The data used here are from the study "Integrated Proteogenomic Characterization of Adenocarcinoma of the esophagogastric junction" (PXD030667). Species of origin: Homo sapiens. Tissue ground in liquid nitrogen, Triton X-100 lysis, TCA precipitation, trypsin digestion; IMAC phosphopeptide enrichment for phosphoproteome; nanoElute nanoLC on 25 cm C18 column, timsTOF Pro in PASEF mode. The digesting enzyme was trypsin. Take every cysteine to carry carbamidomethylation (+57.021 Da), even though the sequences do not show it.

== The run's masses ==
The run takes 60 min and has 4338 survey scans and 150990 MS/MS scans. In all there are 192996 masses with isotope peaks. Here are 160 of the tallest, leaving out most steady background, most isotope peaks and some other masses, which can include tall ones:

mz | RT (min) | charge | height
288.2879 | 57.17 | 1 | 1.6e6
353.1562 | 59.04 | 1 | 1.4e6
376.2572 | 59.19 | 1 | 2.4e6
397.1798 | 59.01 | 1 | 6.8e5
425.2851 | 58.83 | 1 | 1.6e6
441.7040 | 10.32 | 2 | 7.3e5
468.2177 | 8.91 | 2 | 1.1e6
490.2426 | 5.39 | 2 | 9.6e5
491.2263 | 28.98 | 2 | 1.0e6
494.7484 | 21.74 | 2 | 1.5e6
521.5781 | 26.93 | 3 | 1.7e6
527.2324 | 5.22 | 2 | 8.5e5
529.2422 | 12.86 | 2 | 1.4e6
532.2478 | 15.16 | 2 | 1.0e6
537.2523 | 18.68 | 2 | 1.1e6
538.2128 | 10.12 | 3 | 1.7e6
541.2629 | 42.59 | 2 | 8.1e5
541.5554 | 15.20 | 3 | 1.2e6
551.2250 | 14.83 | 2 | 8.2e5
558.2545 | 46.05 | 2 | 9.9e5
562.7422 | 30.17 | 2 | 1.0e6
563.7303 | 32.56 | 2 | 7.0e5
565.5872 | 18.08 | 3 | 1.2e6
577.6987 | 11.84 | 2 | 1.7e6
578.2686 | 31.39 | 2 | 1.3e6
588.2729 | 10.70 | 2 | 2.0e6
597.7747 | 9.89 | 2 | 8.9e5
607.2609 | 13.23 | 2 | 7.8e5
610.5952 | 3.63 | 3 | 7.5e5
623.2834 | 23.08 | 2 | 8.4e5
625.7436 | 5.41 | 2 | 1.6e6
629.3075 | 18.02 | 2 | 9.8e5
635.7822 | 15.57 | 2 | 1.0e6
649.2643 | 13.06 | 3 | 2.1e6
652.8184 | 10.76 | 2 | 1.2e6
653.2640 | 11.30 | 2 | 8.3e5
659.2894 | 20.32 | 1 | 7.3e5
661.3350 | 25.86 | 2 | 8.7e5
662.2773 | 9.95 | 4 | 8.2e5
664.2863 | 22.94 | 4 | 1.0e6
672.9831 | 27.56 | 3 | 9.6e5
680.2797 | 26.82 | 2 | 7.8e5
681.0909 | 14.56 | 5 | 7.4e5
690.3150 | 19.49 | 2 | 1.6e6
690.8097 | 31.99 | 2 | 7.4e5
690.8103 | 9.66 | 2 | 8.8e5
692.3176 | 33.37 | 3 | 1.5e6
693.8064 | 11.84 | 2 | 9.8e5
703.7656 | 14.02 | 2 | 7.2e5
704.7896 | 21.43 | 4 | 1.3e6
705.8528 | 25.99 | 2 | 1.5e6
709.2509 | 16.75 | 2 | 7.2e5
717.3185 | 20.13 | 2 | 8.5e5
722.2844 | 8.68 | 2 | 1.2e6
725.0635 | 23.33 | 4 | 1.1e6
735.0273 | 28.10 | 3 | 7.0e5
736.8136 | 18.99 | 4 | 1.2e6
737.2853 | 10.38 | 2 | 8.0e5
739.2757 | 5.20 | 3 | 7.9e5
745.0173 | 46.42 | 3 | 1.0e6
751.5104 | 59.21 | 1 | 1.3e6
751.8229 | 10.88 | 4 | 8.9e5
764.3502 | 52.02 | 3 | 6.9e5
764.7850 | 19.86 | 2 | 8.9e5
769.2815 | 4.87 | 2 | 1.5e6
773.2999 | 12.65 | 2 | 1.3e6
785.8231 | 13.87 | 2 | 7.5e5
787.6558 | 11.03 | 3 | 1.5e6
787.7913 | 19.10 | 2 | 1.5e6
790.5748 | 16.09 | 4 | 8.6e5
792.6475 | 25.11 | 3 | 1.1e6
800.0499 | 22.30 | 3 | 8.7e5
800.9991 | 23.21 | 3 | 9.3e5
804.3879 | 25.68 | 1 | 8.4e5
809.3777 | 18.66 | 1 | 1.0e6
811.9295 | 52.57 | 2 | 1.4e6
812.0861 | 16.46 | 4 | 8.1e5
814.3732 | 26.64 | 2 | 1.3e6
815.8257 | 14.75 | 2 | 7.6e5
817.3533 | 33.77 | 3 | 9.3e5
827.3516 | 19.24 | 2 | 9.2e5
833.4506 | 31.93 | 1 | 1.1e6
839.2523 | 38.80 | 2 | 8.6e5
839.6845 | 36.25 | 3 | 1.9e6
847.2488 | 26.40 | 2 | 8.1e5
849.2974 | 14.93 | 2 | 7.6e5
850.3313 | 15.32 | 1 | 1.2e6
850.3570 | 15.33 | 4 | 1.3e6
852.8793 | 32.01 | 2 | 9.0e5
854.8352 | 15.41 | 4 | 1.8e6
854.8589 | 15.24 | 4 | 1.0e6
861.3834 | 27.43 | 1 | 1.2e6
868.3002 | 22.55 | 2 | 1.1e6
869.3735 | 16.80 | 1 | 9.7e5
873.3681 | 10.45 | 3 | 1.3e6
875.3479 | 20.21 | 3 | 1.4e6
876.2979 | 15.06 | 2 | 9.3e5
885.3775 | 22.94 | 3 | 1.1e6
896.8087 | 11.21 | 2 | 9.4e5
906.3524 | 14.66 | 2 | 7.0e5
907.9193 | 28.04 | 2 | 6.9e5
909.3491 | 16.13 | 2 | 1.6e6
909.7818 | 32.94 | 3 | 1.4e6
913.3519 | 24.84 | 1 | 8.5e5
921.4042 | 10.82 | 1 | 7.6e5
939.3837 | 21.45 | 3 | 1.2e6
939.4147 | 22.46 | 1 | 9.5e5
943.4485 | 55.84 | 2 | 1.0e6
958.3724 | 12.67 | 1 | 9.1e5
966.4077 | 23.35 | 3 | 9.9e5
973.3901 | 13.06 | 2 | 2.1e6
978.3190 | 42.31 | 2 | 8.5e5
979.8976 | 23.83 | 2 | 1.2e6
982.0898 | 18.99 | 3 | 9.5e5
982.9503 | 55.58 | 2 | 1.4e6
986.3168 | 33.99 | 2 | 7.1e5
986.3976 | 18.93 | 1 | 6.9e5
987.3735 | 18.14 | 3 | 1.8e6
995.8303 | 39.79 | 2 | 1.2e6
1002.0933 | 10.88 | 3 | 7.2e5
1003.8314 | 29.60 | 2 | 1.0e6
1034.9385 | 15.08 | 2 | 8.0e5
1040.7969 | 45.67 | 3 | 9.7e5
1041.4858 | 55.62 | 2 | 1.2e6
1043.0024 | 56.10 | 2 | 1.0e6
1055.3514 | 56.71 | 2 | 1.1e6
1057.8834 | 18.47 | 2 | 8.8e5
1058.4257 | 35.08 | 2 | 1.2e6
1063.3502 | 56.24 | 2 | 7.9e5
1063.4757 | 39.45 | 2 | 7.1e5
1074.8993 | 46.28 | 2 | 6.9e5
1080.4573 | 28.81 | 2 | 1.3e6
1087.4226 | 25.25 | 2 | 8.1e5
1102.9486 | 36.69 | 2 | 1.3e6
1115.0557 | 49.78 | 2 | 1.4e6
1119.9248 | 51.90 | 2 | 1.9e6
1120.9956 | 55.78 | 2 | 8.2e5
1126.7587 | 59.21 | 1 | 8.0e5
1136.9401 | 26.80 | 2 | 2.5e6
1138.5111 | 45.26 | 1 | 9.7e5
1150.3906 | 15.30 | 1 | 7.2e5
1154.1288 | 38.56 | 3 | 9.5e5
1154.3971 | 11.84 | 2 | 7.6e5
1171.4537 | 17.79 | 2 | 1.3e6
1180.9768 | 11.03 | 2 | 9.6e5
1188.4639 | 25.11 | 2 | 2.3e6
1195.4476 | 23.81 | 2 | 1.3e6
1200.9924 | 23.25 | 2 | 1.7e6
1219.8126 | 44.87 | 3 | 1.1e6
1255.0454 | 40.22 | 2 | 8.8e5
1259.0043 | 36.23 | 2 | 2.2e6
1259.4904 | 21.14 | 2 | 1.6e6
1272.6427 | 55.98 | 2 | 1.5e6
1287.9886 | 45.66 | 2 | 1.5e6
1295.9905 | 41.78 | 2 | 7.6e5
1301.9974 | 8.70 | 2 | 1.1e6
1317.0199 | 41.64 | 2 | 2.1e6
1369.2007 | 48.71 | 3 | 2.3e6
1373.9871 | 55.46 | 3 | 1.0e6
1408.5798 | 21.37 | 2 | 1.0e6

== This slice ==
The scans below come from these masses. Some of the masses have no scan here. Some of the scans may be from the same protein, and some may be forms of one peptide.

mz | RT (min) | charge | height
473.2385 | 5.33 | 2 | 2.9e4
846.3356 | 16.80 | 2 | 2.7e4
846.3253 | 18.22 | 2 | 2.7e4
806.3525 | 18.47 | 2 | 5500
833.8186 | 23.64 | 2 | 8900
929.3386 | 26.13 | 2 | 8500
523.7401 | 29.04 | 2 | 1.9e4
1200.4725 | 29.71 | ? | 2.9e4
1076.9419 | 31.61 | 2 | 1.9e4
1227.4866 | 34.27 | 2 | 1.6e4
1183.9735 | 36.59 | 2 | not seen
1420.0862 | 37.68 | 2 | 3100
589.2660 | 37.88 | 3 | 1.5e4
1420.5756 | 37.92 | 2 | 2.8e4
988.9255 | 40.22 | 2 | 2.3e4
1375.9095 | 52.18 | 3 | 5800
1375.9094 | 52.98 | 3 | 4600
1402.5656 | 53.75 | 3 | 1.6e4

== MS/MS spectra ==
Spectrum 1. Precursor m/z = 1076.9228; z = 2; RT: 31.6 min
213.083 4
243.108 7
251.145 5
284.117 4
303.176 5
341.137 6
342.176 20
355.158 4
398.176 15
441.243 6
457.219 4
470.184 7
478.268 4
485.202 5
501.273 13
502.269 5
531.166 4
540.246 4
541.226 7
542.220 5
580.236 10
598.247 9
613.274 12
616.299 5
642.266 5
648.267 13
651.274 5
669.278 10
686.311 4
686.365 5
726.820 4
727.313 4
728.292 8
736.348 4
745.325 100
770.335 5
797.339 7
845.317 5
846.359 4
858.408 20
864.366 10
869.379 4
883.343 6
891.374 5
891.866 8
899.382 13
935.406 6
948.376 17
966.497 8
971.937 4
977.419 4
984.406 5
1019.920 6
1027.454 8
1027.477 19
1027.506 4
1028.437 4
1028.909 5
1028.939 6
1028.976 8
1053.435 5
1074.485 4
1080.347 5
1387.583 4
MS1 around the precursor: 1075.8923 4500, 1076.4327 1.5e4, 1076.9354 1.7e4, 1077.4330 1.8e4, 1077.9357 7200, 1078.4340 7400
Hits:
  ADAPDAGAQS[+79.9663]DSELPSYHQN (90%)
  ADAPDAGAQSDS[+79.9663]ELPSYHQN (10%)
The site of the modification is ambiguous.
Assignments (best match):
  398.176 y3
  648.267 y5
  745.325 y6
  858.408 y7
  1074.485 y9
  948.376 y17++
  355.158 b4
  470.184 b5
  541.226 b6
  598.247 b7
  669.278 b8
  797.339 b9
  243.108 y2-H2O
  727.313 y6-H2O
  728.292 y6-NH3
  899.382 y17-H3PO4++
  580.236 b7-H2O
  651.274 b8-H2O
  613.274 int PSYHQ

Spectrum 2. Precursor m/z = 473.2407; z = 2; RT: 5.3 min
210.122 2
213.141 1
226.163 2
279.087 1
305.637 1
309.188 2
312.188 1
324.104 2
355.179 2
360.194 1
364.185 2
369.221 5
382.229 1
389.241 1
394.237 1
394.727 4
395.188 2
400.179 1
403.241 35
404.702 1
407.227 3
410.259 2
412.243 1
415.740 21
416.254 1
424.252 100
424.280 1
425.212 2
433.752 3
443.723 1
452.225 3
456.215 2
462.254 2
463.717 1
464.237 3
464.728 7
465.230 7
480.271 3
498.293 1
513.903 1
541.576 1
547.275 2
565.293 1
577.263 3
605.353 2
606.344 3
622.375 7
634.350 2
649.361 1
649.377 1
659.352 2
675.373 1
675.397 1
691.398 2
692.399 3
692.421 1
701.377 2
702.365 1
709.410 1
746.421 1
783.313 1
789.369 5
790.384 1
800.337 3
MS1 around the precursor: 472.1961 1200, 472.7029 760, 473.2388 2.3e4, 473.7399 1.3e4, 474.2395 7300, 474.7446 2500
Hits:
  RS[+79.9663]PRPPR (70%)
Assignments:
  369.221 y3
  622.375 y5
  789.369 y6
  395.188 y6++
  324.104 b2
  577.263 b4
  605.353 y5-NH3
  691.398 y6-H3PO4
  424.252 precursor-H3PO4++
  464.237 precursor-H2O++
  464.728 precursor-NH3++
  465.230 precursor-NH3++ M+1

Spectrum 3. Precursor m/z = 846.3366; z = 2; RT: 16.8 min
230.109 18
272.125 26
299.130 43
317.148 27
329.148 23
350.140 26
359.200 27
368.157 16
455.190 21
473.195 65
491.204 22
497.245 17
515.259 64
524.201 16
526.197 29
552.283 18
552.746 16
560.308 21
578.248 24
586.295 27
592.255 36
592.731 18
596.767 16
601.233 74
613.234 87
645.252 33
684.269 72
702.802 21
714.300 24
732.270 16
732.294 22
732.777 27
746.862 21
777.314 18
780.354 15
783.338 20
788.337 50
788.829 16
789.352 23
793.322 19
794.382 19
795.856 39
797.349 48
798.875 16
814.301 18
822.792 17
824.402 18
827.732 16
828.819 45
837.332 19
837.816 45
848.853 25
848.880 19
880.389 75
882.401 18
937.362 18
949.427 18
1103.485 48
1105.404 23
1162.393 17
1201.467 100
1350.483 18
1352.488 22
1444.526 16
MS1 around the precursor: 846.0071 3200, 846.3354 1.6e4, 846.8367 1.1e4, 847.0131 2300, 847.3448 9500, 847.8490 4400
Hits:
  AASSSSPGS[+79.9663]PVASS[+79.9663]PSR (80%)
  AASSSSPGS[+79.9663]PVASSPS[+79.9663]R (15%)
The site of the modification is ambiguous.
Assignments (best match):
  359.200 y3
  526.197 y4
  613.234 y5
  684.269 y6
  783.338 y7
  880.389 y8
  524.201 y9++
  1201.467 y11
  601.233 y11++
  317.148 b4
  491.204 b6
  515.259 y5-H3PO4
  586.295 y6-H3PO4
  949.427 y9-H3PO4
  1103.485 y11-H3PO4
  592.731 y11-NH3++
  1444.526 y14-H2O
  299.130 b4-H2O
  473.195 b6-H2O
  714.300 b9-H3PO4
  797.349 precursor-H3PO4++
  837.332 precursor-H2O++
  837.816 precursor-NH3++
  272.125 int SSP

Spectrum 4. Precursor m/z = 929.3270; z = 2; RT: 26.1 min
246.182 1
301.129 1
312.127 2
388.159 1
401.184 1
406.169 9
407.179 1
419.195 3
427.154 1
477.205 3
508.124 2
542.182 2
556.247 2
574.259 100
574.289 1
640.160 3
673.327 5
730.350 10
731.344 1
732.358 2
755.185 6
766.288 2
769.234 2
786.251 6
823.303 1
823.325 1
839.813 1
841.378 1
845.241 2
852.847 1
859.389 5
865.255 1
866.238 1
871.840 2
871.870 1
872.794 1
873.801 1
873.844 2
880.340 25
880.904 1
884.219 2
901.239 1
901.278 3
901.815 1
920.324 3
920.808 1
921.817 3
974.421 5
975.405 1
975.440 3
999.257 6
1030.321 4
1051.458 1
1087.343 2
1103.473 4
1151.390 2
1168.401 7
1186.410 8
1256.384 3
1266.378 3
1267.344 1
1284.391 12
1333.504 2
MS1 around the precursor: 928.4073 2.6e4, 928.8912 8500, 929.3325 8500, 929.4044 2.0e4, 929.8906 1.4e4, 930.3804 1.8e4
Hits:
  GGQS[+79.9663]DDDEDEGVPASYH (99%)
Assignments:
  406.169 y3
  477.205 y4
  574.259 y5
  673.327 y6
  730.350 y7
  859.389 y8
  974.421 y9
  1103.473 y10
  1333.504 y12
  640.160 b6
  755.185 b7
  884.219 b8
  999.257 b9
  1284.391 b12
  301.129 y2-H2O
  388.159 y3-H2O
  556.247 y5-H2O
  841.378 y8-H2O
  823.325 y15-H3PO4++
  312.127 b4-H3PO4
  427.154 b5-H3PO4
  542.182 b6-H3PO4
  786.251 b8-H3PO4
  901.278 b9-H3PO4
  1030.321 b10-H3PO4
  1087.343 b11-H3PO4
  1186.410 b12-H3PO4
  1266.378 b12-H2O
  1267.344 b12-NH3
  1256.384 a12
  880.340 precursor-H3PO4++
  920.324 precursor-H2O++
  920.808 precursor-NH3++

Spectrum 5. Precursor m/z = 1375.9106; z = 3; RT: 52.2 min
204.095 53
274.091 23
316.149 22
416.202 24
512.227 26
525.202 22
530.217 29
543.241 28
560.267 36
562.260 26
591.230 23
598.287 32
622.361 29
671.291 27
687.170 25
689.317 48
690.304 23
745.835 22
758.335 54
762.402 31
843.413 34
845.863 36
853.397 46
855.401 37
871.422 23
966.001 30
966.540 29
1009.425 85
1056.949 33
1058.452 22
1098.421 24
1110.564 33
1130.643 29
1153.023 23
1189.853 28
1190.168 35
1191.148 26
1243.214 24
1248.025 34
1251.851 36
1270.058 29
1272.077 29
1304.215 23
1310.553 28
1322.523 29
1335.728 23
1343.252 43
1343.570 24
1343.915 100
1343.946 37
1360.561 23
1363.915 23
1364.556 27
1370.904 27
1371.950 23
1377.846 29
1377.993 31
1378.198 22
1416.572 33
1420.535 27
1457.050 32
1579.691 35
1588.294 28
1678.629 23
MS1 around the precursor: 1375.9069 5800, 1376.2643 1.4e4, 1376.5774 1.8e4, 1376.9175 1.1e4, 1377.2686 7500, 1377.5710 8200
Hits:
  S[+79.9663]QSASVESIPEVLEECTSPADHSDSASVHDMDYVNPR (40%)
  SQSASVES[+79.9663]IPEVLEECTSPADHSDSASVHDMDYVNPR (10%)
  SQSASVESIPEVLEECTS[+79.9663]PADHSDSASVHDMDYVNPR (5%)
The site of the modification is ambiguous.
Assignments (best match):
  1009.425 y8
  745.835 y13++
  1056.949 y19++
  1416.572 y25++
  671.291 b7-H3PO4
  758.335 b8-H3PO4
  871.422 b9-H3PO4
  1343.252 precursor-H3PO4+++

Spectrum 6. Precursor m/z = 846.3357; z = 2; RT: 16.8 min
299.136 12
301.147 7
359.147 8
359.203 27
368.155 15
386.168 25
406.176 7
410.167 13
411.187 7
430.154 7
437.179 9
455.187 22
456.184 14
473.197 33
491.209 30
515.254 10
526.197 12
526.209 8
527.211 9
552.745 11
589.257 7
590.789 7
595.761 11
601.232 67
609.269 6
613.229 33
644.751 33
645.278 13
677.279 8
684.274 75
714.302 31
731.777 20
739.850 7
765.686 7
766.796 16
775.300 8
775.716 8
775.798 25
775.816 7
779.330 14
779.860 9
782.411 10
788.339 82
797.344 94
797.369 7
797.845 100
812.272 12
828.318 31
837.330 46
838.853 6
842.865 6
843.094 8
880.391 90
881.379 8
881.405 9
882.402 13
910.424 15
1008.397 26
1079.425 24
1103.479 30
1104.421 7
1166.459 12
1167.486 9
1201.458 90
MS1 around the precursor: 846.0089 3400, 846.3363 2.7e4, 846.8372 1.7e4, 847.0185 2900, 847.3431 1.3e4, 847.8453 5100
Hits:
  AASSSSPGS[+79.9663]PVASS[+79.9663]PSR (90%)
  AASSSSPGS[+79.9663]PVASSPS[+79.9663]R (5%)
The site of the modification is ambiguous.
Assignments (best match):
  359.203 y3
  526.197 y4
  613.229 y5
  684.274 y6
  880.391 y8
  1104.421 y10
  1201.458 y11
  601.232 y11++
  644.751 y12++
  731.777 y14++
  775.300 y15++
  491.209 b6
  645.278 b8
  812.272 b9
  1008.397 b11
  1079.425 b12
  1166.459 b13
  515.254 y5-H3PO4
  782.411 y8-H3PO4
  1103.479 y11-H3PO4
  595.761 y12-H3PO4++
  766.796 y15-NH3++
  299.136 b4-H2O
  386.168 b5-H2O
  473.197 b6-H2O
  714.302 b9-H3PO4
  910.424 b11-H3PO4
  797.344 precursor-H3PO4++
  837.330 precursor-H2O++
  797.845 precursor-H3PO4++ M+1

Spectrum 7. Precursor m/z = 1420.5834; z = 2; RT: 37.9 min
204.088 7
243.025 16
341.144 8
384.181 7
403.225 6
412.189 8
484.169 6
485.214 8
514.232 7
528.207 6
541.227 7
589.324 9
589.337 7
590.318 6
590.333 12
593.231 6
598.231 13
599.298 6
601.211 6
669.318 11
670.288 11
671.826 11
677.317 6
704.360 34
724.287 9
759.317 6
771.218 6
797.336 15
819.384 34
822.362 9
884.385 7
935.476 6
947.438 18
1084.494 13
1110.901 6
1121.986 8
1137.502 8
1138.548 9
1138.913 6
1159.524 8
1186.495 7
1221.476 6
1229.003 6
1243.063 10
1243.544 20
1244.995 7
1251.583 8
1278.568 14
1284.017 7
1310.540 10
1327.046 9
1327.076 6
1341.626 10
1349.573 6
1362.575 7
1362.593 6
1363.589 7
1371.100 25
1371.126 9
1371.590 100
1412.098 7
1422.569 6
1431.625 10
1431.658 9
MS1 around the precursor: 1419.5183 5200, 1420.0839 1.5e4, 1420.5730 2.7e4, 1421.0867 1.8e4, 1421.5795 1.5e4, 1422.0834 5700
Hits:
  ADAPDAGAQSDS[+79.9663]ELPSYHQN[+0.9840]DVSLDR at M+1 (70%)
Assignments:
  403.225 y3
  589.324 y5
  704.360 y6
  819.384 y7
  947.438 y8
  1084.494 y9
  1431.658 y12
  1327.046 y24++
  541.227 b6
  797.336 b9
  884.385 b10
  1310.540 b14-H3PO4
  1284.017 b25-H3PO4++
  1371.100 precursor-H3PO4++
  341.144 int PDAG
  485.214 int PSYH
  590.333 y5 M+1
  1371.590 precursor-H3PO4++ M+1

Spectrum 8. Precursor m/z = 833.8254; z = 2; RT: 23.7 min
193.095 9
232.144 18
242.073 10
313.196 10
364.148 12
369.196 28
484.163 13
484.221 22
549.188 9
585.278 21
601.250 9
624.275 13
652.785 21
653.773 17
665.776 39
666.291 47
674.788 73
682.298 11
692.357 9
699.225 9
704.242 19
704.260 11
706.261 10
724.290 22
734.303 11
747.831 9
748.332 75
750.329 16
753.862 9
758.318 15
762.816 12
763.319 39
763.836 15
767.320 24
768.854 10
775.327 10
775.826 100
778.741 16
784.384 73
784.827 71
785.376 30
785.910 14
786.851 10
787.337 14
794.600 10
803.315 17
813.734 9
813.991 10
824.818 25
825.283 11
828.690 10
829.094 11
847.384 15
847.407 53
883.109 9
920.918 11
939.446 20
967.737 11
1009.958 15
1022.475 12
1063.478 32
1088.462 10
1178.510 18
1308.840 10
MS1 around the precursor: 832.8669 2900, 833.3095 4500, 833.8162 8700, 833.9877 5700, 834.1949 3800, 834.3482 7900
Hits:
  GYTS[+79.9663]DSEVYTDHGR (95%)
Assignments:
  232.144 y2
  369.196 y3
  484.221 y4
  585.278 y5
  748.332 y6
  847.407 y7
  1063.478 y9
  1178.510 y10
  624.275 y11-H3PO4++
  674.788 y12-H3PO4++
  193.095 a2
  784.827 precursor-H3PO4++
  824.818 precursor-H2O++

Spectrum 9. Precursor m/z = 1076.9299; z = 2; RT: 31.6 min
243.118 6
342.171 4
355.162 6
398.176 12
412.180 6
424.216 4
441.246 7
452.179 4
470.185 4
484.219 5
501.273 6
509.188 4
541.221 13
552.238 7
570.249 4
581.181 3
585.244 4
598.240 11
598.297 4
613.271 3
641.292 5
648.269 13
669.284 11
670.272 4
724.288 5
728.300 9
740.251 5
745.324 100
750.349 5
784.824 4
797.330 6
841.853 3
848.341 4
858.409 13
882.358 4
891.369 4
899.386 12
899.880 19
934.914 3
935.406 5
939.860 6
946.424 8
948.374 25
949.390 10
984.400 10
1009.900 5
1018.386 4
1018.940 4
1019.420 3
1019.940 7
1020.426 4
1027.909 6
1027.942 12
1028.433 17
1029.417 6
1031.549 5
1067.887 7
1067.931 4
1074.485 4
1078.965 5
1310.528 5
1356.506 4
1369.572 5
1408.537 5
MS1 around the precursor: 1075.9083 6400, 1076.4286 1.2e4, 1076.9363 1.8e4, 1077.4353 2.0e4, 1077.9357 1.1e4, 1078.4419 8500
Same precursor as scan 1 and at about the same time. Shared peaks include that scan's b8, b9, y3, y5, y6, y7, y9 and y17++.
Hits:
  ADAPDAGAQS[+79.9663]DSELPSYHQN (95%)
Assignments:
  398.176 y3
  648.269 y5
  745.324 y6
  858.409 y7
  1074.485 y9
  1356.506 y11
  948.374 y17++
  355.162 b4
  470.185 b5
  541.221 b6
  598.240 b7
  669.284 b8
  797.330 b9
  1408.537 b14
  728.300 y6-NH3
  899.386 y17-H3PO4++
  939.860 y17-NH3++
  934.914 y18-H3PO4++
  452.179 b5-H2O
  1310.528 b14-H3PO4
  570.249 a7
  641.292 a8
  1027.942 precursor-H3PO4++
  1067.931 precursor-H2O++
  412.180 int PDAGA
  613.271 int PSYHQ

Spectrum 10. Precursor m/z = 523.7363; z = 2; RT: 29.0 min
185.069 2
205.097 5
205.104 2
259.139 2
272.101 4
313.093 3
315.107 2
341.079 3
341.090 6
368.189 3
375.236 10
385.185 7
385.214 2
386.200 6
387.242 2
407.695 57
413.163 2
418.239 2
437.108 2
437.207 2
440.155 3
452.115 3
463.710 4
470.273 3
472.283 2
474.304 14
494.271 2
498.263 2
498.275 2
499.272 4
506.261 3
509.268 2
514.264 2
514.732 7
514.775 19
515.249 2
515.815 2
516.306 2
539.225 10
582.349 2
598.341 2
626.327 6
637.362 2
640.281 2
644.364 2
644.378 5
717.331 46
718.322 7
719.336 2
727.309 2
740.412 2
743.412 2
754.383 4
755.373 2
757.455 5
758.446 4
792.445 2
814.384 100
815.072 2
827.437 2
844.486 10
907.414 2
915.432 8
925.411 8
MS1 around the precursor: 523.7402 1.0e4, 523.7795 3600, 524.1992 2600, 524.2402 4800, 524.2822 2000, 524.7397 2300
Hits:
  MTPY[+79.9663]VVTR (99%)
Assignments:
  375.236 y3
  474.304 y4
  717.331 y5
  814.384 y6
  407.695 y6++
  915.432 y7
  259.139 y2-NH3
  514.732 precursor-H2O++
  313.093 int PY[+79.9663]-CO
  341.090 int PY[+79.9663]
  440.155 int PY[+79.9663]V
  539.225 int PY[+79.9663]VV

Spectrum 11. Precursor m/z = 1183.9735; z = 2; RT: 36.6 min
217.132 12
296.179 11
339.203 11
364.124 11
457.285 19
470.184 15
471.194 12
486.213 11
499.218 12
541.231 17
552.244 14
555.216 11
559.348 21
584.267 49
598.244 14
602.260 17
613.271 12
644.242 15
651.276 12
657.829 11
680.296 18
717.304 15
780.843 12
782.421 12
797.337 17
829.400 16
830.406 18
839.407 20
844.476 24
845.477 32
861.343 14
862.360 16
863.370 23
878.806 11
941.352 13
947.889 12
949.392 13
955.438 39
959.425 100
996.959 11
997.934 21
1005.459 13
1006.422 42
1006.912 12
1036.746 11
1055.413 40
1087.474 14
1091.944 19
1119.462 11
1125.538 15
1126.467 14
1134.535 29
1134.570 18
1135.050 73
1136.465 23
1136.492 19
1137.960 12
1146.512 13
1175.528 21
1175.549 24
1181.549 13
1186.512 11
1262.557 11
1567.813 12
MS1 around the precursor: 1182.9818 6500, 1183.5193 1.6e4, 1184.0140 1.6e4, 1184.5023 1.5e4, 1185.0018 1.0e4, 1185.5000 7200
Against scan 9, the neutral mass is about 214.09 Da heavier. The peaks in common include scan 9's b5, b6, b7 and b9. Moved by the same mass, divided by the ion's charge: that scan's y5 to 862.360 (y7 here), y6 to 959.425 (y8 here), y17++ to 1055.413 (y19++ here).
Hits:
  ADAPDAGAQSDS[+79.9663]ELPSYHQNDV (55%)
  ADAPDAGAQS[+79.9663]DSELPSYHQNDV (35%)
The site of the modification is ambiguous.
Assignments (best match):
  862.360 y7
  959.425 y8
  949.392 y17++
  1006.912 y18++
  1055.413 y19++
  470.184 b5
  541.231 b6
  598.244 b7
  797.337 b9
  1006.422 y19-H3PO4++
  651.276 b8-H2O
  613.271 int PSYHQ

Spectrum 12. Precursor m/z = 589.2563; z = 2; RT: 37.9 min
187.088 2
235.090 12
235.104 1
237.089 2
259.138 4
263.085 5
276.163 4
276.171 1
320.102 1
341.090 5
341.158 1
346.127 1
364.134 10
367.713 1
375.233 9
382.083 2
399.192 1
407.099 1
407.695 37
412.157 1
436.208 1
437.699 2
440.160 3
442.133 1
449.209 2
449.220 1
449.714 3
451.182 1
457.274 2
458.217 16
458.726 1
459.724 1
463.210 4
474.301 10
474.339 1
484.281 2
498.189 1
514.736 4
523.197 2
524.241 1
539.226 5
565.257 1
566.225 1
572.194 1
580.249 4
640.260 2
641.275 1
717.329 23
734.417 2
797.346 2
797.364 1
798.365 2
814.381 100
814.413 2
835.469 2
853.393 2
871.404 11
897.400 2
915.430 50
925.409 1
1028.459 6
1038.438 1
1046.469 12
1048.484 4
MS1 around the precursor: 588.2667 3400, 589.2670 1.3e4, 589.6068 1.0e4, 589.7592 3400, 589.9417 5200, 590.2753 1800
Against scan 10, this peptide measures about 131.04 Da heavier. Recurring here: that scan's y3, y4, y5, y6, y6++ and y7.
Hits:
  MMTPY[+79.9663]VVTR (99%)
Assignments:
  276.163 y2
  375.233 y3
  474.301 y4
  717.329 y5
  814.381 y6
  407.695 y6++
  915.430 y7
  458.217 y7++
  1046.469 y8
  263.085 b2
  364.134 b3
  259.138 y2-NH3
  457.274 y4-NH3
  449.209 y7-H2O++
  1028.459 y8-H2O
  514.736 y8-H2O++
  346.127 b3-H2O
  235.090 a2
  580.249 precursor-H2O++
  341.090 int PY[+79.9663]
  442.133 int TPY[+79.9663]
  539.226 int PY[+79.9663]VV

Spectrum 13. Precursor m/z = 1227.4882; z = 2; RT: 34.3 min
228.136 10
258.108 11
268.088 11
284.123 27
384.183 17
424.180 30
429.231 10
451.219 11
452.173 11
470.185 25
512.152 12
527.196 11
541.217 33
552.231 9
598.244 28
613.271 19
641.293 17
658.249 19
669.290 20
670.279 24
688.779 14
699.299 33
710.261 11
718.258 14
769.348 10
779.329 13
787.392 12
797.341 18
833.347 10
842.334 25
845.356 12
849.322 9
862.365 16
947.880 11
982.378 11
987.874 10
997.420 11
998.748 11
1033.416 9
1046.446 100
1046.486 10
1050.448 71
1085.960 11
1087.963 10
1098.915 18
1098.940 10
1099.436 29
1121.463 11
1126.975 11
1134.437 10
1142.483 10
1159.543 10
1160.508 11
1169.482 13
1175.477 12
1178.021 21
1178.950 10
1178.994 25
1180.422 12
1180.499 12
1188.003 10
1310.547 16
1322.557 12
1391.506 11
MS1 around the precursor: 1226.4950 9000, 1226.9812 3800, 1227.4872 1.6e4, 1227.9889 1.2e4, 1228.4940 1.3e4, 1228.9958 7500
Against scan 9, this peptide measures about 301.12 Da heavier. Recurring here: that scan's b5, b6, b7, b8 and b9. Moved by the same mass, divided by the ion's charge: that scan's y3 to 699.299 (y6 here), y6 to 1046.446 (y9 here), y7 to 1159.543 (y10 here), y17++ to 1098.940 (y20++ here).
Hits:
  ADAPDAGAQSDS[+79.9663]ELPSYHQNDVS (50%)
  ADAPDAGAQS[+79.9663]DSELPSYHQNDVS (45%)
The site of the modification is ambiguous.
Assignments (best match):
  699.299 y6
  862.365 y7
  1046.446 y9
  1159.543 y10
  1098.940 y20++
  1134.437 y21++
  258.108 b3
  470.185 b5
  541.217 b6
  598.244 b7
  669.290 b8
  797.341 b9
  845.356 y7-NH3
  452.173 b5-H2O
  779.329 b9-H2O
  982.378 b11-NH3
  1310.547 b14-H3PO4
  1391.506 b14-NH3
  769.348 a9
  284.123 int DAP
  613.271 int PSYHQ

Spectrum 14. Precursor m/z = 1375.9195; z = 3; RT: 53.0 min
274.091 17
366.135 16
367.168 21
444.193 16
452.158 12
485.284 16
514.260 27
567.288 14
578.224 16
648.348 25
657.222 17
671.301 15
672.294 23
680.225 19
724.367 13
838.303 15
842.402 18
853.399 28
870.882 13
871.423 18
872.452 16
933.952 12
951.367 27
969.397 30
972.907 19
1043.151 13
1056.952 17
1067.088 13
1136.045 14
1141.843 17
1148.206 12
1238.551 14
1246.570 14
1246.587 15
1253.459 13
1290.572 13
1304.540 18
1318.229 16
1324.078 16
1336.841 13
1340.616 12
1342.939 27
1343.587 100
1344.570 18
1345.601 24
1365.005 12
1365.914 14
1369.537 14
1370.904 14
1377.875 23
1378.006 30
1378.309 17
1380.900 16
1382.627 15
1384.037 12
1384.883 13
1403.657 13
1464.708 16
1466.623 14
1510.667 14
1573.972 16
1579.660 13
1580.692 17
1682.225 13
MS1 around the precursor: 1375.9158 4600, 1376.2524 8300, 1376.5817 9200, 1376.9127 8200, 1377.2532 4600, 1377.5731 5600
Hits:
  S[+79.9663]QSASVESIPEVLEECTSPADHSDSASVHDMDYVNPR (45%)
  SQSAS[+79.9663]VESIPEVLEECTSPADHSDSASVHDMDYVNPR (5%)
  SQS[+79.9663]ASVESIPEVLEECTSPADHSDSASVHDMDYVNPR (5%)
The site of the modification is ambiguous.
Assignments (best match):
  485.284 y4
  648.348 y5
  1403.657 y12
  972.907 y17++
  1056.952 y19++
  969.397 b9
  671.301 b7-H3PO4
  838.303 b8-H2O
  871.423 b9-H3PO4
  951.367 b9-H2O

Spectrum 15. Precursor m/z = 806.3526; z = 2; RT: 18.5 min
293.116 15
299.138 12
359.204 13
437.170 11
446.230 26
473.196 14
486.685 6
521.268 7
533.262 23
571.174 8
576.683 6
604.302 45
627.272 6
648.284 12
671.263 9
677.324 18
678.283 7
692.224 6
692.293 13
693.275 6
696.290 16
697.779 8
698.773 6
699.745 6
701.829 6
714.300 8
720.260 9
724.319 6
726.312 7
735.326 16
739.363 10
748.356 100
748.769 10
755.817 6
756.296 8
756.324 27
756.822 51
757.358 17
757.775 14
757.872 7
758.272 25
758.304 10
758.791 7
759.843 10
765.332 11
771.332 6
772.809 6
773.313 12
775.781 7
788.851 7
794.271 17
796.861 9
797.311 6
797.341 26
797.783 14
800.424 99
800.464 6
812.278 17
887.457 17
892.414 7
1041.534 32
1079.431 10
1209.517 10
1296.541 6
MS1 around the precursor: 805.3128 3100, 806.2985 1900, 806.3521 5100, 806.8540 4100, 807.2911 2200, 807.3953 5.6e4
Against scan 6, the neutral mass is about 79.97 Da lighter. The peaks in common include scan 6's b9, b12 and y3. Shifted by that mass, divided by the ion's charge: scan 6's y4 to 446.230, y5 to 533.262, y6 to 604.302, y8 to 800.424, y15++ to 735.326.
Hits:
  AASSSS[+79.9663]PGSPVASSPSR (75%)
  AASSS[+79.9663]SPGSPVASSPSR (15%)
The site of the modification is ambiguous.
Assignments (best match):
  359.204 y3
  446.230 y4
  533.262 y5
  604.302 y6
  800.424 y8
  887.457 y9
  1041.534 y11
  521.268 y11++
  648.284 y13++
  735.326 y15++
  571.174 b6
  812.278 b9
  1079.431 b12
  726.312 y15-H2O++
  299.138 b4-H2O
  473.196 b6-H3PO4
  627.272 b8-H3PO4
  714.300 b9-H3PO4
  794.271 b9-H2O
  757.358 precursor-H3PO4++
  797.341 precursor-H2O++

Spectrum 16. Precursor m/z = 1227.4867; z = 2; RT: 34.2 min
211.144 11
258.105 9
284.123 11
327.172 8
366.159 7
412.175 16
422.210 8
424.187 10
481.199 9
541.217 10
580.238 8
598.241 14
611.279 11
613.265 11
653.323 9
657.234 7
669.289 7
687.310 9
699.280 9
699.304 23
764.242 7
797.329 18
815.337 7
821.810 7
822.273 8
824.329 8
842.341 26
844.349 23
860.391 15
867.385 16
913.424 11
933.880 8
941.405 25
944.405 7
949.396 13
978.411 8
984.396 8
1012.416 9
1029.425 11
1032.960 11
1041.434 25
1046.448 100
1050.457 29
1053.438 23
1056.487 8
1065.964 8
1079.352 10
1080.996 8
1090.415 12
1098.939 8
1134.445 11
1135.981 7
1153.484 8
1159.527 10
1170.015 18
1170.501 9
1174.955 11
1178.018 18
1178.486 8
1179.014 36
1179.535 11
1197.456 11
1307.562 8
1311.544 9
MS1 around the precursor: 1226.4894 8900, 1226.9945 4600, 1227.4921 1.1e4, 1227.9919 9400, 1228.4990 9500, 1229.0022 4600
Against scan 9, the neutral mass is about 301.11 Da heavier. The peaks in common include that scan's b6, b7, b8 and b9. Shifted by that mass, divided by the ion's charge: scan 9's y3 to 699.304 (y6 here), y5 to 949.396 (y8 here), y6 to 1046.448 (y9 here), y7 to 1159.527 (y10 here), y17++ to 1098.939 (y20++ here).
Hits:
  ADAPDAGAQS[+79.9663]DSELPSYHQNDVS (70%)
  ADAPDAGAQSDS[+79.9663]ELPSYHQNDVS (25%)
The site of the modification is ambiguous.
Assignments (best match):
  699.304 y6
  949.396 y8
  1046.448 y9
  1159.527 y10
  1098.939 y20++
  1134.445 y21++
  258.105 b3
  541.217 b6
  598.241 b7
  669.289 b8
  797.329 b9
  1079.352 b11
  1174.955 b22++
  844.349 y7-H2O
  1029.425 y9-NH3
  984.396 y18-NH3++
  1090.415 y20-NH3++
  580.238 b7-H2O
  1197.456 b13-H3PO4
  1178.486 precursor-H3PO4++
  284.123 int DAP
  412.175 int PDAGA
  613.265 int PSYHQ

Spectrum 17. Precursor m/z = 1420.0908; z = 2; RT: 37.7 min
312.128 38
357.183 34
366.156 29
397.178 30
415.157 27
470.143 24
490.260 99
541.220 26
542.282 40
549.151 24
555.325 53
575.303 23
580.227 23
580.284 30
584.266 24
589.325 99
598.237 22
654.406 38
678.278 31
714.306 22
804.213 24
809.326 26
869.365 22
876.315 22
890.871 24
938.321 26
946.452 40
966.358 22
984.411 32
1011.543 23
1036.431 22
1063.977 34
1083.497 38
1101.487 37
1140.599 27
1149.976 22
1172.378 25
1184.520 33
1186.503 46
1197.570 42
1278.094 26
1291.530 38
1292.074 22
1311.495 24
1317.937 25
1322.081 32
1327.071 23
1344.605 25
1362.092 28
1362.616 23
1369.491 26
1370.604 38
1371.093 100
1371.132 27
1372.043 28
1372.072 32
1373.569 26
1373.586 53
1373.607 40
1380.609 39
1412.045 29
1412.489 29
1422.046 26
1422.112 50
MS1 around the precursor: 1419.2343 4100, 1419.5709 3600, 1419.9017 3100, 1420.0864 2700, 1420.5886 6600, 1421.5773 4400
Hits:
  ADAPDAGAQSDS[+79.9663]ELPSYHQNDVSLDR at M+1 (20%)
  ADAPDAGAQS[+79.9663]DSELPSYHQNDVSLDR at M+1 (15%)
  ADAPDAGAQSDSELPS[+79.9663]YHQNDVSLDR at M+1 (15%)
  ADAPDAGAQ[+0.9840]SDSELPS[+79.9663]YHQNDVSLDR (5%)
Assignments (best match):
  490.260 y4
  589.325 y5
  946.452 y8
  1083.497 y9
  541.220 b6
  598.237 b7
  580.227 b7-H2O
  1370.604 precursor-H3PO4++

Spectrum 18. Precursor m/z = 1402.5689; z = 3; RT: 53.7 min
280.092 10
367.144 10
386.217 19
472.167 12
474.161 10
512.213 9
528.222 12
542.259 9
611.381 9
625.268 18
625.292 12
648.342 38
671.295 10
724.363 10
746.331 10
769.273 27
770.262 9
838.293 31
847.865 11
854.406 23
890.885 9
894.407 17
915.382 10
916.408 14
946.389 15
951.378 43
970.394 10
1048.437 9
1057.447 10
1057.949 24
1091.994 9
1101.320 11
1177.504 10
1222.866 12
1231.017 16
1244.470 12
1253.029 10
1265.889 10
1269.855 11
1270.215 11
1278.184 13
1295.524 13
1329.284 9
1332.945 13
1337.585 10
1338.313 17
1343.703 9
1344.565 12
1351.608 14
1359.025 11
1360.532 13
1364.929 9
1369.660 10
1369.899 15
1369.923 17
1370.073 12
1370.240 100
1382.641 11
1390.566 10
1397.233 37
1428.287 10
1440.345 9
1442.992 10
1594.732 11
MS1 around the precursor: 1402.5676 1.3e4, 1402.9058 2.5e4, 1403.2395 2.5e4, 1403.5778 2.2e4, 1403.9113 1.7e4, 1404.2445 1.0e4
Hits:
  S[+79.9663]QSASVES[+79.9663]IPEVLEECTSPADHSDSASVHDMDYVNPR (75%)
  SQS[+79.9663]ASVES[+79.9663]IPEVLEECTSPADHSDSASVHDMDYVNPR (5%)
  SQSAS[+79.9663]VES[+79.9663]IPEVLEECTSPADHSDSASVHDMDYVNPR (5%)
The site of the modification is ambiguous.
Assignments (best match):
  386.217 y3
  648.342 y5
  894.407 y7
  915.382 y16++
  1231.017 y22++
  1295.524 y23++
  769.273 b7
  542.259 b6-H3PO4
  671.295 b7-H3PO4
  838.293 b8-H3PO4
  951.378 b9-H3PO4
  1048.437 b10-H3PO4
  1369.899 precursor-H3PO4+++

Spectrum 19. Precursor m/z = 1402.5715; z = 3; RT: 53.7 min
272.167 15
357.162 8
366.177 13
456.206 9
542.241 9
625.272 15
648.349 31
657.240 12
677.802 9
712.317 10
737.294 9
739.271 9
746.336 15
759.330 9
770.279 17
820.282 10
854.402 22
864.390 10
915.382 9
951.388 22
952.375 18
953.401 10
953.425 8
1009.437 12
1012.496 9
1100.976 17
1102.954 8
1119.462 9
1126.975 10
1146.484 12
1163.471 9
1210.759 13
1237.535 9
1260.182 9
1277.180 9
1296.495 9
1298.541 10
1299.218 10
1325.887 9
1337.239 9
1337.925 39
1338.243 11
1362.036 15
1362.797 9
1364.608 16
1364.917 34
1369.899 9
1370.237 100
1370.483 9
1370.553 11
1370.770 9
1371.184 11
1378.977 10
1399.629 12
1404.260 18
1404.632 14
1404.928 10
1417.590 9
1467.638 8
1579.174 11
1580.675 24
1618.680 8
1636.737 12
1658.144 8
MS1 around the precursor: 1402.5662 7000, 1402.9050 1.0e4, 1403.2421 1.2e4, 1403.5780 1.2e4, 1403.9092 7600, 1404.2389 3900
Hits:
  S[+79.9663]QSASVES[+79.9663]IPEVLEECTSPADHSDSASVHDMDYVNPR (15%)
  S[+79.9663]QSAS[+79.9663]VESIPEVLEECTSPADHSDSASVHDMDYVNPR (15%)
  S[+79.9663]QS[+79.9663]ASVESIPEVLEECTSPADHSDSASVHDMDYVNPR (15%)
The site of the modification is ambiguous.
Assignments (best match):
  272.167 y2
  648.349 y5
  1009.437 y8
  1146.484 y9
  915.382 y16++
  1579.174 y28++
  746.336 y6-NH3
  951.388 b9-H3PO4
  1369.899 precursor-H3PO4+++

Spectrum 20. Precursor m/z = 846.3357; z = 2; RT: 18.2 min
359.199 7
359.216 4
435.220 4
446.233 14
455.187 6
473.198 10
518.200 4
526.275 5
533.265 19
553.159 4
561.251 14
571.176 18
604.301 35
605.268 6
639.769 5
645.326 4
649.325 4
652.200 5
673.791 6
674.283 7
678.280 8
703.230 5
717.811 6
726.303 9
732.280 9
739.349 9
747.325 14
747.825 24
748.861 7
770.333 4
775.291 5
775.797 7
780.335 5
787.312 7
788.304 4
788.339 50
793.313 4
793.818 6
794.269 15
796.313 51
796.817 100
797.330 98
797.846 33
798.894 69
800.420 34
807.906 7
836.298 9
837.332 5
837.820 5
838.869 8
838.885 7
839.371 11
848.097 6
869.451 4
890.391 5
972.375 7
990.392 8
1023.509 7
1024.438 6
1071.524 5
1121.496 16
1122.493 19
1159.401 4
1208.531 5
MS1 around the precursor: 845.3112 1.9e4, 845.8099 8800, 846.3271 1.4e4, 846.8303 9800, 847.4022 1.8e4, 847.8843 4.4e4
Hits:
  AASS[+79.9663]SSPGS[+79.9663]PVASSPSR (35%)
  AASSS[+79.9663]SPGS[+79.9663]PVASSPSR (35%)
  AAS[+79.9663]SSSPGS[+79.9663]PVASSPSR (15%)
  AASSSS[+79.9663]PGS[+79.9663]PVASSPSR (10%)
The site of the modification is ambiguous.
Assignments (best match):
  359.199 y3
  446.233 y4
  533.265 y5
  604.301 y6
  800.420 y8
  1024.438 y10
  1121.496 y11
  561.251 y11++
  1208.531 y12
  775.291 y15++
  571.176 b6
  1159.401 b12
  869.451 y9-H3PO4
  435.220 y9-H3PO4++
  1023.509 y11-H3PO4
  639.769 y13-NH3++
  726.303 y15-H3PO4++
  473.198 b6-H3PO4
  553.159 b6-H2O
  794.269 b9-H3PO4
  990.392 b11-H3PO4
  837.332 precursor-H2O++
  837.820 precursor-NH3++
  518.200 int PGS[+79.9663]PV
  775.797 y15++ M+1
  1122.493 y11 M+1

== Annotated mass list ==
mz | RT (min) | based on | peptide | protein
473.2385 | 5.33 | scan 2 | RS[+79.9663]PRPPR (uncertain) | GBF1, if the peptide is right
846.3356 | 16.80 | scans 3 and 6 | AASSSSPGS[+79.9663]PVASS[+79.9663]PSR (site uncertain) | GBF1
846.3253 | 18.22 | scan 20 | AASS[+79.9663]SSPGS[+79.9663]PVASSPSR (site uncertain) | GBF1
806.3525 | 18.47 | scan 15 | AASSSS[+79.9663]PGSPVASSPSR (site uncertain) | GBF1
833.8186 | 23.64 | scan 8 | GYTS[+79.9663]DSEVYTDHGR | GBF1
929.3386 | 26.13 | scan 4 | GGQS[+79.9663]DDDEDEGVPASYH | GBF1
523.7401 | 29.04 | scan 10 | MTPY[+79.9663]VVTR | MAPK8 (or a close relative)
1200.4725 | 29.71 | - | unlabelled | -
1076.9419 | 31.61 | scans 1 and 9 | ADAPDAGAQS[+79.9663]DSELPSYHQN | GBF1
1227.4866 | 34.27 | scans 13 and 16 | ADAPDAGAQS[+79.9663]DSELPSYHQNDVS (site uncertain) | GBF1
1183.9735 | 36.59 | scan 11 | ADAPDAGAQSDS[+79.9663]ELPSYHQNDV (site uncertain) | GBF1
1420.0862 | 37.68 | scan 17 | ADAPDAGAQSDS[+79.9663]ELPSYHQNDVSLDR at M+1 (only a guess) | GBF1, if the peptide is right
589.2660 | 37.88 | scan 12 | MMTPY[+79.9663]VVTR | MAPK8 (or a close relative)
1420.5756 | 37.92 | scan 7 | ADAPDAGAQSDS[+79.9663]ELPSYHQN[+0.9840]DVSLDR at M+1 (uncertain) | GBF1, if the peptide is right
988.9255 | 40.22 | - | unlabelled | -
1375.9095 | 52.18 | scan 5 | S[+79.9663]QSASVESIPEVLEECTSPADHSDSASVHDMDYVNPR (only a guess) | GBF1, if the peptide is right
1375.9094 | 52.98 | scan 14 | S[+79.9663]QSASVESIPEVLEECTSPADHSDSASVHDMDYVNPR (only a guess) | GBF1, if the peptide is right
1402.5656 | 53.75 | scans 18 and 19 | S[+79.9663]QSASVES[+79.9663]IPEVLEECTSPADHSDSASVHDMDYVNPR (site uncertain) | GBF1

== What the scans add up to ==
- Scans 1, 3, 4, 6, 8, 9, 11, 13, 15, 16, 18 and 20: 7 peptides of Golgi-specific brefeldin A-resistance guanine nucleotide exchange factor 1 (GBF1, Q92538). These scans cover residues 346-382, 1290-1312, 1316-1329, 1473-1489 and 1777-1793 of its 1860 residues. Scans 2, 5, 7, 14, 17 and 19 may belong here too.
- Scans 10 and 12: 2 peptides of Isoform 1 of Mitogen-activated protein kinase 8 (MAPK8, P45983-2). These scans cover residues 181-189 of its 384 residues. Each could also come from a close relative.